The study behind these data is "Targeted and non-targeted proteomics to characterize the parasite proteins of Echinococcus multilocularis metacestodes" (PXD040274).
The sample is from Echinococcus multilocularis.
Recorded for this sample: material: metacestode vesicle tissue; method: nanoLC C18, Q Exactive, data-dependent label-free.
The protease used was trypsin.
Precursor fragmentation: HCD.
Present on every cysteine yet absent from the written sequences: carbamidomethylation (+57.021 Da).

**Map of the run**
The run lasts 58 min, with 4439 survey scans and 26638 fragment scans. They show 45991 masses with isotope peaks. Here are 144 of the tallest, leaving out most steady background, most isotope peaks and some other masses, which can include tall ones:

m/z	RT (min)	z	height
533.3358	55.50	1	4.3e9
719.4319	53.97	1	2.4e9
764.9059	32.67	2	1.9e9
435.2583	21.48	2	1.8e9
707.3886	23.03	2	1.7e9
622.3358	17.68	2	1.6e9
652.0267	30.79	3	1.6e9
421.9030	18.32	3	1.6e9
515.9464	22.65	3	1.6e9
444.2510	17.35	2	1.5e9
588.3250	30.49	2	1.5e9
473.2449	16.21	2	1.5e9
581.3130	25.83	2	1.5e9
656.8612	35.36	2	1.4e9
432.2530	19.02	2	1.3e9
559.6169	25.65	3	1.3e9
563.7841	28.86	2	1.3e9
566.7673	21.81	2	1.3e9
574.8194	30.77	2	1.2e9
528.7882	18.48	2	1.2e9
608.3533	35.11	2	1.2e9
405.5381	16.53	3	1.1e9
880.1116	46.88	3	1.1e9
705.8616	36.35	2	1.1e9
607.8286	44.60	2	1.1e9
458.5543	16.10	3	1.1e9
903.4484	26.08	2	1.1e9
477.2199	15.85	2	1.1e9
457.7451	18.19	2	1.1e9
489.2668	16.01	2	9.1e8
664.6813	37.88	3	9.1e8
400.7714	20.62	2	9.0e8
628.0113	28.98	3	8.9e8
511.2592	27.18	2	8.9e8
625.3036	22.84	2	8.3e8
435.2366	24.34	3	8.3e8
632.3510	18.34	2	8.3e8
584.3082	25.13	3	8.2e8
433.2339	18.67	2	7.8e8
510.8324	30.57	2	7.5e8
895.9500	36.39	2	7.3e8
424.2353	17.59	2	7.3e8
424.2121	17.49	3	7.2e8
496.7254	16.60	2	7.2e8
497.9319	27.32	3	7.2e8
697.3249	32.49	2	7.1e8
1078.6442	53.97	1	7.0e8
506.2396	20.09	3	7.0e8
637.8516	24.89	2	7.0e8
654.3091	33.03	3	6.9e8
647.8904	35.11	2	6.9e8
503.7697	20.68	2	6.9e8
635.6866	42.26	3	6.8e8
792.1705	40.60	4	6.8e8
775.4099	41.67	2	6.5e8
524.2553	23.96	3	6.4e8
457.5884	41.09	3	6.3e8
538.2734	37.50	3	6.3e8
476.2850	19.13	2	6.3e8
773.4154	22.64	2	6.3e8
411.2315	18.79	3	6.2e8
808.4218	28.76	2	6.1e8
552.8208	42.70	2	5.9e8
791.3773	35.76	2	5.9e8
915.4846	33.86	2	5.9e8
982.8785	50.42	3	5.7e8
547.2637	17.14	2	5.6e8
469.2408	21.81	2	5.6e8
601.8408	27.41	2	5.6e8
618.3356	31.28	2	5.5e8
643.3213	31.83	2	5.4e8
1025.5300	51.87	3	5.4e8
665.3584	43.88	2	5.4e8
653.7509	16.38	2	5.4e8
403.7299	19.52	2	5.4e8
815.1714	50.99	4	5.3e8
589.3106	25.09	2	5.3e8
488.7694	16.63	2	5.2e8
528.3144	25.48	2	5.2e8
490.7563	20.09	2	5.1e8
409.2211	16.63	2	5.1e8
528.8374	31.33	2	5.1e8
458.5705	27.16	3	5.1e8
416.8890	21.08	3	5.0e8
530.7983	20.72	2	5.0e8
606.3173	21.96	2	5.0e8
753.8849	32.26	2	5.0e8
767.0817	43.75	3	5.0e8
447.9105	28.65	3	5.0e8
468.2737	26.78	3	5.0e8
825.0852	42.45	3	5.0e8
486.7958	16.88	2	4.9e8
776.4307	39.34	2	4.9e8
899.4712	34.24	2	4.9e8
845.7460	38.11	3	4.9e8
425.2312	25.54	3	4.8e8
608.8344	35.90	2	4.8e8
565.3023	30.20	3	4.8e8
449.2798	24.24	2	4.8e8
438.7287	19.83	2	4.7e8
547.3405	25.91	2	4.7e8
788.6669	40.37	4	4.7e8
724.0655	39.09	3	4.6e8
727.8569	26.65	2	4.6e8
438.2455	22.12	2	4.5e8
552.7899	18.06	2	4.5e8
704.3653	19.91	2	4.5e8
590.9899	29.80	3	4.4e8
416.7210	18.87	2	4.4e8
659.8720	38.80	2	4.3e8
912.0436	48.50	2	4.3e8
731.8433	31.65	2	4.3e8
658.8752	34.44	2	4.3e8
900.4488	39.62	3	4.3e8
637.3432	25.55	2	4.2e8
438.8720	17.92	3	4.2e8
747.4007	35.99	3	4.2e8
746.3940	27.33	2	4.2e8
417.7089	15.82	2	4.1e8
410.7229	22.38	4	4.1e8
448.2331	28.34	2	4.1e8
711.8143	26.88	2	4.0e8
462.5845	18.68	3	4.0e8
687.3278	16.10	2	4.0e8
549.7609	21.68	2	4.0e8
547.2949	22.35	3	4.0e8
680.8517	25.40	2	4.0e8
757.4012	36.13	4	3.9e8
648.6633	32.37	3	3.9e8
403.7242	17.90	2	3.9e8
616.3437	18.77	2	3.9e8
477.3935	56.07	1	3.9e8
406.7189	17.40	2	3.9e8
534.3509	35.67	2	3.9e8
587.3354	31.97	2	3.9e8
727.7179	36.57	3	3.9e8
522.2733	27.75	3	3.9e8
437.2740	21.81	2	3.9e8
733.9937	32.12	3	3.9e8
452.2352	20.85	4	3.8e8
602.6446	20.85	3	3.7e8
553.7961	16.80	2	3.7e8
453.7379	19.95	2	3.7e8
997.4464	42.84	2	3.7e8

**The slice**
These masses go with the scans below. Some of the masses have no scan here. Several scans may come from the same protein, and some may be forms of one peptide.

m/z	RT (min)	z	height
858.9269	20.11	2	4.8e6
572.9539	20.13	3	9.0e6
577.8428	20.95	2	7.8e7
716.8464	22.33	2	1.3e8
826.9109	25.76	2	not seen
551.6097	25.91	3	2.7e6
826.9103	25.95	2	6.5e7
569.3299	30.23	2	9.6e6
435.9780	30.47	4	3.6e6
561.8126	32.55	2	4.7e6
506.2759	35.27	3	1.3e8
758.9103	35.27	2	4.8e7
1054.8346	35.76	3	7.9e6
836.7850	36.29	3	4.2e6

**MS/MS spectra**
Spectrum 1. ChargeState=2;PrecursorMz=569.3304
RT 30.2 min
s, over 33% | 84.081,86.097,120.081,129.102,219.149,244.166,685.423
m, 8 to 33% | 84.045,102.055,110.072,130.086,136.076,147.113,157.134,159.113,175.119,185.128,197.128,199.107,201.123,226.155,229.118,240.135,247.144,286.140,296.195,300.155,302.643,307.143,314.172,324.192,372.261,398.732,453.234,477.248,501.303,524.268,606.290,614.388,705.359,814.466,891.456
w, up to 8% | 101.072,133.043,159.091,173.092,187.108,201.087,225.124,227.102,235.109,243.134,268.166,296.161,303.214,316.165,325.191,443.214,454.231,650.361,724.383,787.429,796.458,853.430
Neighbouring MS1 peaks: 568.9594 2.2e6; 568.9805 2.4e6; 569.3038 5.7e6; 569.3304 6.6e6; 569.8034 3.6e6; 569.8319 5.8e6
Ion assignments:
84.045  a1
84.081  K-NH3 immonium
86.097  L/I immonium
101.072  Q immonium
102.055  E immonium
129.102  y1-H2O
130.086  y1-NH3
147.113  y1
197.128  a2
225.124  b2
226.155  y2-H2O
244.166  y2
296.161  internal-EAL-H2O
296.195  a3
300.155  internal-VEA
314.172  internal-EAL
324.192  b3
372.261  y3
398.732  y7-H2O++
443.214  internal-EALE
453.234  b4
501.303  y4
524.268  b5
614.388  y5
685.423  y6
796.458  y7-H2O
814.466  y7
Hits:
- [Gln->pyro-Glu]-QLVEALEKPK	firm
Protein: Annexin (EmuJ_000193700, A0A087W0H7)

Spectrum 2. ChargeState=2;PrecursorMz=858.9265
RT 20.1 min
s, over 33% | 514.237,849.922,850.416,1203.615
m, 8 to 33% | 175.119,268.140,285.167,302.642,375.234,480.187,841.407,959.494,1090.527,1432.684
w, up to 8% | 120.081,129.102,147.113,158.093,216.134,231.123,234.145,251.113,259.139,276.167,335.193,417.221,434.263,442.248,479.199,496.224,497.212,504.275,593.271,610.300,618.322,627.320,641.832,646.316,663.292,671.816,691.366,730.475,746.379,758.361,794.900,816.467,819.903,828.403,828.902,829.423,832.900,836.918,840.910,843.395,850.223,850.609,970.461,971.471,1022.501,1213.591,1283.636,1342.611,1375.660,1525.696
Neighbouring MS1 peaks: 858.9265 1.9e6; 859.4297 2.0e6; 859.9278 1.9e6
Ion assignments:
158.093  y1-NH3
175.119  y1
259.139  y2-NH3
268.140  b2-NH3
276.167  y2
285.167  b2
375.234  y3
496.224  b5-H2O
497.212  b5-NH3
504.275  y4
514.237  b5
610.300  b6-NH3
618.322  y5
627.320  b6
663.292  b12-NH3++
671.816  b12++
746.379  y6
758.361  b7
794.900  y14++
843.395  y7-NH3
849.922  p-H2O++
850.416  p-NH3++
959.494  y8
971.471  b9
1090.527  y9
1203.615  y10
1342.611  b12
1375.660  y12
1432.684  y13
1525.696  b14-NH3
Hits:
- QRGGDIMVNQNEVTR	firm
Protein: Annexin (EmuJ_000193700, A0A087W0H7)

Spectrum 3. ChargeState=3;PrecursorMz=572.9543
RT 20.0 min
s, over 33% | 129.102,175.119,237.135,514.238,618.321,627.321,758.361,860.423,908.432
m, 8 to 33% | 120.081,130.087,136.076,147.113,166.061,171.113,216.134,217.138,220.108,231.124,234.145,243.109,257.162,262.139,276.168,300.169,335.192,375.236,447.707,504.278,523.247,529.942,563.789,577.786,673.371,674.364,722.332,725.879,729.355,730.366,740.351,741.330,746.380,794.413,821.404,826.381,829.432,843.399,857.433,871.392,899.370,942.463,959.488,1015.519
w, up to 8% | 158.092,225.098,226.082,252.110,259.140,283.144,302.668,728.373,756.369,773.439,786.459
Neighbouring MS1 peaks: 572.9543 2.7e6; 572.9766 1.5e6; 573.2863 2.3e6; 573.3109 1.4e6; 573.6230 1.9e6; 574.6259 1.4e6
The same neutral mass as scan 2, in a different charge state and at about the same time. The peaks in common include scan 2's b7, y1, y2, y3, y4, y5, y6 and y8.
Ion assignments:
158.092  y1-NH3
175.119  y1
243.109  internal-NQ
259.140  y2-NH3
276.168  y2
375.236  y3
504.278  y4
514.238  b5
618.321  y5
627.321  b6
728.373  y6-H2O
729.355  y6-NH3
730.366  a7
740.351  b7-H2O
741.330  b7-NH3
746.380  y6
758.361  b7
829.432  a8
843.399  y7-NH3
857.433  b8
860.423  y7
942.463  y8-NH3
959.488  y8
Hits:
- QRGGDIMVNQNEVTR	firm
Protein: Annexin (EmuJ_000193700, A0A087W0H7)

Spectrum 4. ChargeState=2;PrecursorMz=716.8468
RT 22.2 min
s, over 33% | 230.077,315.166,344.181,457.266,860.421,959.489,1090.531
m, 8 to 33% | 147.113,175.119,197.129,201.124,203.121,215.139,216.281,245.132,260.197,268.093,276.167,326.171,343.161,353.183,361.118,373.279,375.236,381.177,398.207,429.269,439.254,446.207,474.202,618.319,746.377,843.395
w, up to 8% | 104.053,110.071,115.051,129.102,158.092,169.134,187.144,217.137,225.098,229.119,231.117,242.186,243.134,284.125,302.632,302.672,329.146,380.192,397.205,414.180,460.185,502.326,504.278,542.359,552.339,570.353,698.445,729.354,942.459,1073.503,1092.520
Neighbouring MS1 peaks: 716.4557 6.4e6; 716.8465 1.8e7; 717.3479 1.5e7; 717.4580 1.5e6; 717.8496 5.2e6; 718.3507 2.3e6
Relative to scan 2, this peptide measures about 284.16 Da lighter. The peaks in common include scan 2's y1, y2, y3, y4, y5, y6, y8 and y9. Shifted by that mass: scan 2's b5 to 230.077 (b3 here), b6 to 343.161 (b4 here), b7 to 474.202 (b5 here).
Ion assignments:
104.053  M immonium
115.051  b2
158.092  y1-NH3
175.119  y1
201.124  internal-VT
203.121  internal-MV-CO
217.137  internal-IM-CO
229.119  internal-DI
230.077  b3
231.117  internal-MV
245.132  internal-IM
276.167  y2
315.166  a4
343.161  b4
375.236  y3
446.207  a5
474.202  b5
504.278  y4
618.319  y5
729.354  y6-NH3
746.377  y6
843.395  y7-NH3
860.421  y7
942.459  y8-NH3
959.489  y8
1073.503  y9-NH3
1090.531  y9
Hits:
- GGDIMVNQNEVTR	firm
Protein: Annexin (EmuJ_000193700, A0A087W0H7)

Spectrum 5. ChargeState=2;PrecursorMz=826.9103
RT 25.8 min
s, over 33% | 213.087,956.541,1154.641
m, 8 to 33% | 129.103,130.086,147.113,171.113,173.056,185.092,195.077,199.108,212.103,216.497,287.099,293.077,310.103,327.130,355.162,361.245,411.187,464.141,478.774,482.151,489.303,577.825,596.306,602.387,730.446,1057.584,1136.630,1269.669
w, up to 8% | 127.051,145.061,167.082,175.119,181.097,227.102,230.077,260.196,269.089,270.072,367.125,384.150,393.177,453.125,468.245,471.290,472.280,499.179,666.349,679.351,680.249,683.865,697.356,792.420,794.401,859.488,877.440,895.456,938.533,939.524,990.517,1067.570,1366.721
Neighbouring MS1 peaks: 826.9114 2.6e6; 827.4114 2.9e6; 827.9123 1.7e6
Ion assignments:
129.103  y1-H2O
130.086  y1-NH3
145.061  a2
147.113  y1
171.113  internal-PT-CO
173.056  b2
181.097  internal-PT-H2O
185.092  internal-PD-CO
199.108  internal-PT
212.103  internal-NP
213.087  internal-PD
227.102  internal-PE
230.077  internal-DN
260.196  y2
269.089  b3-H2O
270.072  b3-NH3
287.099  b3
327.130  internal-DNP
355.162  internal-PEQ
361.245  y3
367.125  b4-NH3
384.150  b4
411.187  internal-PDPT
468.245  internal-PEQL
471.290  y4-H2O
472.280  y4-NH3
478.774  y8++
482.151  b5-NH3
489.303  y4
499.179  b5
577.825  y10++
596.306  internal-PEQLQ
602.387  y5
666.349  internal-PTPEQL
680.249  b7-NH3
683.865  y12++
697.356  internal-PEQLQT
730.446  y6
859.488  y7
938.533  y8-H2O
939.524  y8-NH3
956.541  y8
1057.584  y9
1136.630  y10-H2O
1154.641  y10
1269.669  y11
1366.721  y12
Hits:
- GDNPDPTPEQLQTIK	firm
Protein: Annexin (EmuJ_000193700, A0A087W0H7)

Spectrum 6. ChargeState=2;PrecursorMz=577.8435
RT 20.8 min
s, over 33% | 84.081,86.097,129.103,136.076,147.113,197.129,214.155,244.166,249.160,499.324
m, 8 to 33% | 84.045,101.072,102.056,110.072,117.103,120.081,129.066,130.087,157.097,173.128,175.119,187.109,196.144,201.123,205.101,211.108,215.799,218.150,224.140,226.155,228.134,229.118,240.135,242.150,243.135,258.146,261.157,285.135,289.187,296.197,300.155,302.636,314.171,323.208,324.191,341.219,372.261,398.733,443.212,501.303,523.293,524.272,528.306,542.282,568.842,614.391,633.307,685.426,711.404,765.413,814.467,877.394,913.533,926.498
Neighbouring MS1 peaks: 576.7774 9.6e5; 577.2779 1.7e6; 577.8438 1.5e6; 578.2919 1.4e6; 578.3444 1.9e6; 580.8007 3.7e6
Compared with scan 1, this peptide measures about 17.03 Da heavier. Recurring here: scan 1's y1, y2, y3, y4, y5, y6 and y7. Shifted by that mass: scan 1's b2 to 242.150, b3 to 341.219.
Ion assignments:
84.045  E-H2O immonium
84.081  K-NH3 immonium
86.097  L/I immonium
101.072  a1
102.056  E immonium
129.103  y1-H2O
130.087  y1-NH3
147.113  y1
214.155  a2
224.140  b2-H2O
226.155  y2-H2O
242.150  b2
244.166  y2
300.155  internal-VEA
314.171  internal-EAL
323.208  b3-H2O
324.191  b3-NH3
341.219  b3
372.261  y3
398.733  y7-H2O++
443.212  internal-EALE
501.303  y4
523.293  b5-H2O
524.272  b5-NH3
568.842  p-H2O++
614.391  y5
685.426  y6
765.413  b7-H2O
814.467  y7
913.533  y8
Hits:
- QLVEALEKPK	firm
Protein: Annexin (EmuJ_000193700, A0A087W0H7)

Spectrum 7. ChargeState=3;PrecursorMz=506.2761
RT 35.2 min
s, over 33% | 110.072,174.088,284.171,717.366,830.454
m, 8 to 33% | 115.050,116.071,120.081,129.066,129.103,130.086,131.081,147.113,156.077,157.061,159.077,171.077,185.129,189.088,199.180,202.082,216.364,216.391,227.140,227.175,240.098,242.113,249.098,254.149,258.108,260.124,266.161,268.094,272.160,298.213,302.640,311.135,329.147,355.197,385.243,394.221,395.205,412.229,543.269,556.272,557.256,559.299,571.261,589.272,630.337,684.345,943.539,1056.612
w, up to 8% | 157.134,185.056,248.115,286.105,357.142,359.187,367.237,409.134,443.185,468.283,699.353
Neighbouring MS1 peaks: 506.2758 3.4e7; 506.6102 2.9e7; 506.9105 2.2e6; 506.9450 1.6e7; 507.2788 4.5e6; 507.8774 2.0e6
Ion assignments:
110.072  H immonium
120.081  F immonium
129.103  y1-H2O
130.086  y1-NH3
131.081  internal-SA-CO
147.113  y1
157.134  internal-AL-CO
159.077  internal-SA
171.077  internal-ST-H2O
174.088  a2
185.056  b2-NH3
185.129  internal-AL
189.088  internal-ST
199.180  internal-LL-CO
202.082  b2
227.175  internal-LL
242.113  internal-TSA-H2O
254.149  internal-SAL-H2O
260.124  internal-TSA
266.161  y2-H2O
272.160  internal-SAL
284.171  y2
286.105  b3-NH3
298.213  internal-ALL
359.187  y6++
385.243  internal-SALL
394.221  y3-H2O
395.205  y3-NH3
412.229  y3
443.185  b5-H2O
556.272  b6-H2O
557.256  b6-NH3
559.299  y4
630.337  y5
699.353  y6-H2O
717.366  y6
830.454  y7
943.539  y8
1056.612  y9
Hits:
- NSTSALLLSAFQHK	firm
Protein: Annexin (EmuJ_000193700, A0A087W0H7)

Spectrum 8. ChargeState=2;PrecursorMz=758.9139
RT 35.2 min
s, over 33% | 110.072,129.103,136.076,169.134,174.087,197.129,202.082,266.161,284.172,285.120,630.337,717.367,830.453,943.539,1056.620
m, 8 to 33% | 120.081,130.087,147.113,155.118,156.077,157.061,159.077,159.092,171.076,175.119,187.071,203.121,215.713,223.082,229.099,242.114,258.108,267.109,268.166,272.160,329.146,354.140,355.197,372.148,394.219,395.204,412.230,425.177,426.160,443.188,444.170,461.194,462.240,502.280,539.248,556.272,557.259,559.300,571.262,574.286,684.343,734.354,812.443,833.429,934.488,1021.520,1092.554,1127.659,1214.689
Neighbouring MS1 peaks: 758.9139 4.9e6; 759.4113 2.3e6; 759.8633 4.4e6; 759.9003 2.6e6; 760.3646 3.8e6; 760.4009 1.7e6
The same neutral mass as scan 7, in a different charge state and at about the same time. Recurring here: that scan's y2, y3, y4, y5, y6, y7, y8 and y9.
Ion assignments:
110.072  H immonium
120.081  F immonium
129.103  y1-H2O
130.087  y1-NH3
147.113  y1
159.077  internal-SA
174.087  a2
202.082  b2
266.161  y2-H2O
272.160  internal-SAL
284.172  y2
285.120  b3-H2O
372.148  b4-H2O
394.219  y3-H2O
395.204  y3-NH3
412.230  y3
443.188  b5-H2O
444.170  b5-NH3
461.194  b5
556.272  b6-H2O
557.259  b6-NH3
559.300  y4
574.286  b6
630.337  y5
717.367  y6
812.443  y7-H2O
830.453  y7
943.539  y8
1056.620  y9
1127.659  y10
1214.689  y11
Hits:
- NSTSALLLSAFQHK	firm
Protein: Annexin (EmuJ_000193700, A0A087W0H7)

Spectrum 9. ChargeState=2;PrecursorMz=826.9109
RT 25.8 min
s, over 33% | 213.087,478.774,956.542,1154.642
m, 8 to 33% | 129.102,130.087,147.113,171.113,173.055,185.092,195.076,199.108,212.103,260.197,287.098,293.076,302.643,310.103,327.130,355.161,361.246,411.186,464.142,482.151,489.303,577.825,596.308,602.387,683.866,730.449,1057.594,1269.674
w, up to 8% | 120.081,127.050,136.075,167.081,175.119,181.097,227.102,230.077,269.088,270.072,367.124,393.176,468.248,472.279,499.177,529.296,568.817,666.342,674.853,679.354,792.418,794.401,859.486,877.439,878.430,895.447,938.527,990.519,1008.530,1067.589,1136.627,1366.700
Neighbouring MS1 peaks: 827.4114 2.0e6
The same precursor as scan 5 and at about the same time. Shared peaks include scan 5's y7, y8, y8++, y9, y10, y10++, y11 and y12++.
Ion assignments:
129.102  y1-H2O
130.087  y1-NH3
147.113  y1
171.113  internal-PT-CO
173.055  b2
181.097  internal-PT-H2O
185.092  internal-PD-CO
199.108  internal-PT
212.103  internal-NP
213.087  internal-PD
227.102  internal-PE
230.077  internal-DN
260.197  y2
269.088  b3-H2O
270.072  b3-NH3
287.098  b3
327.130  internal-DNP
355.161  internal-PEQ
361.246  y3
367.124  b4-NH3
411.186  internal-PDPT
468.248  internal-PEQL
472.279  y4-NH3
478.774  y8++
482.151  b5-NH3
489.303  y4
499.177  b5
529.296  y9++
568.817  y10-H2O++
577.825  y10++
596.308  internal-PEQLQ
602.387  y5
666.342  internal-PTPEQL
674.853  y12-H2O++
683.866  y12++
730.449  y6
859.486  y7
938.527  y8-H2O
956.542  y8
1057.594  y9
1136.627  y10-H2O
1154.642  y10
1269.674  y11
Hits:
- GDNPDPTPEQLQTIK	firm
Protein: Annexin (EmuJ_000193700, A0A087W0H7)

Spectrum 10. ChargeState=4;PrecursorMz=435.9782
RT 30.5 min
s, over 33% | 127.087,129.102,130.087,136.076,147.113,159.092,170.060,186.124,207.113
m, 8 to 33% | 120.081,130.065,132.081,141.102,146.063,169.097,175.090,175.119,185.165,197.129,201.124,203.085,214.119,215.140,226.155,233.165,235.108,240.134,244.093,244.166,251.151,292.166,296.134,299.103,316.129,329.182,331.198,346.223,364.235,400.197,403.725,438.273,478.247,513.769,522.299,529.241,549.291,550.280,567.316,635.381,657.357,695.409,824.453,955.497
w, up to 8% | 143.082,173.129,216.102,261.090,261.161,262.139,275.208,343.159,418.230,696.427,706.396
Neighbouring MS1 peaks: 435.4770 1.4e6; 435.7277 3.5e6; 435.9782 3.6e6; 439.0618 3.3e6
Ion assignments:
129.102  y1-H2O
130.087  y1-NH3
136.076  Y immonium
147.113  y1
159.092  W immonium
186.124  a2
214.119  b2
275.208  y2
400.197  b3
403.725  y6-H2O++
438.273  y3
478.247  y7++
513.769  y8++
529.241  b4
549.291  y9++
567.316  y4
695.409  y5
824.453  y6
955.497  y7
Hits:
- NVWEIAAMEKEYKK isolated at M+2	firm
Protein: Annexin (EmuJ_000193700, A0A087W0H7)

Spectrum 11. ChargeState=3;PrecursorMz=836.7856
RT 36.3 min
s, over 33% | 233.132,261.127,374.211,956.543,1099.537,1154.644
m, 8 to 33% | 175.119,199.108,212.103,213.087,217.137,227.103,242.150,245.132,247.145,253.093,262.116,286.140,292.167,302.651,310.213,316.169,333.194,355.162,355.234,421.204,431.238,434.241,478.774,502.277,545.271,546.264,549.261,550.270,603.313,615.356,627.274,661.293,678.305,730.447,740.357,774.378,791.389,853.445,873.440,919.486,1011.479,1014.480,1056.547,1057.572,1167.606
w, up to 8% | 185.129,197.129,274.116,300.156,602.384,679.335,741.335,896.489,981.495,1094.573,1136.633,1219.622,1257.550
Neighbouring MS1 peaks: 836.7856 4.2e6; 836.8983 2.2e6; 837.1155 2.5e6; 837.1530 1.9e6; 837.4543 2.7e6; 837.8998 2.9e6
Compared with scan 9, the neutral mass is about 855.53 Da heavier. Shared peaks include that scan's y5, y6, y8, y8++ and y10.
Ion assignments:
197.129  b2-CH4SO
233.132  a2
261.127  b2
310.213  b3-CH4SO
355.162  internal-PEQ
355.234  internal-LLQ
374.211  b3
478.774  y8++
602.384  y5
615.356  b5
730.447  y6
956.543  y8
1136.633  y10-H2O
1154.644  y10
Hits:
- M[Oxidation]LLQILKGDNPDPTPEQLQTIK	good
Protein: Annexin (EmuJ_000193700, A0A087W0H7)
Another precursor seems to contribute: IADSWPEVLDDANAR (2+), giving y1 175.119, b2 185.129, b3 300.156, y4 431.238, y5 546.264, y6 661.293, y7 774.378, y8 873.440, y10 1099.537

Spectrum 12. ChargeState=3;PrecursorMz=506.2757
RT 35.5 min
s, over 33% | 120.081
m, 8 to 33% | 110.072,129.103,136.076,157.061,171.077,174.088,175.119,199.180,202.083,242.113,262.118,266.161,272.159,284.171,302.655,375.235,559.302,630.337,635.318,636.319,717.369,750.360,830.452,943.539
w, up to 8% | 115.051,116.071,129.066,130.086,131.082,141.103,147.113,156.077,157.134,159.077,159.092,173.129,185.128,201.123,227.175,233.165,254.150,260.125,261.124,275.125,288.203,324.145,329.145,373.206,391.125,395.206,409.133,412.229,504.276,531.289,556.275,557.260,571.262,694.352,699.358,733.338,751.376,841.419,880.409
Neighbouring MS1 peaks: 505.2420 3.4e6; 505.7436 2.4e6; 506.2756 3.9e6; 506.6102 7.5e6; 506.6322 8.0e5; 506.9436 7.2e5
Same precursor as scan 7 and at about the same time. Shared peaks include scan 7's y1, y2, y3, y4, y5, y6, y7 and y8.
Ion assignments:
110.072  H immonium
120.081  F immonium
129.103  y1-H2O
130.086  y1-NH3
131.082  internal-SA-CO
147.113  y1
157.134  internal-AL-CO
159.077  internal-SA
173.129  internal-LS-CO
174.088  a2
185.128  internal-AL
199.180  internal-LL-CO
201.123  internal-LS
202.083  b2
227.175  internal-LL
242.113  internal-TSA-H2O
254.150  internal-SAL-H2O
260.125  internal-TSA
266.161  y2-H2O
272.159  internal-SAL
284.171  y2
373.206  internal-TSAL
395.206  y3-NH3
412.229  y3
556.275  b6-H2O
557.260  b6-NH3
559.302  y4
630.337  y5
699.358  y6-H2O
717.369  y6
830.452  y7
943.539  y8
Hits:
- NSTSALLLSAFQHK	firm
Protein: Annexin (EmuJ_000193700, A0A087W0H7)

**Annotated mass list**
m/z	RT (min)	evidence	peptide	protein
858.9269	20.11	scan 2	QRGGDIMVNQNEVTR	Annexin (A0A087W0H7)
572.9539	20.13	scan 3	QRGGDIMVNQNEVTR	Annexin (A0A087W0H7)
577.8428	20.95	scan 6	QLVEALEKPK	Annexin (A0A087W0H7)
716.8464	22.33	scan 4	GGDIMVNQNEVTR	Annexin (A0A087W0H7)
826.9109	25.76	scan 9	GDNPDPTPEQLQTIK	Annexin (A0A087W0H7)
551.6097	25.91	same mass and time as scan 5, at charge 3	GDNPDPTPEQLQTIK	Annexin (A0A087W0H7)
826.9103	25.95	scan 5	GDNPDPTPEQLQTIK	Annexin (A0A087W0H7)
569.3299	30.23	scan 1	[Gln->pyro-Glu]-QLVEALEKPK	Annexin (A0A087W0H7)
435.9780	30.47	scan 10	NVWEIAAMEKEYKK isolated at M+2	Annexin (A0A087W0H7)
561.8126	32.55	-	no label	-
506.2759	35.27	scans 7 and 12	NSTSALLLSAFQHK	Annexin (A0A087W0H7)
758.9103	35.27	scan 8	NSTSALLLSAFQHK	Annexin (A0A087W0H7)
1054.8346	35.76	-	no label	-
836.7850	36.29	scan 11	M[Oxidation]LLQILKGDNPDPTPEQLQTIK	Annexin (A0A087W0H7)

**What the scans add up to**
- Scans 1, 2, 3, 4, 5, 6, 7, 8, 9, 10, 11 and 12: 7 peptides of Annexin (EmuJ_000193700, A0A087W0H7). These scans cover residues 174-210 and 214-251 of its 354 residues.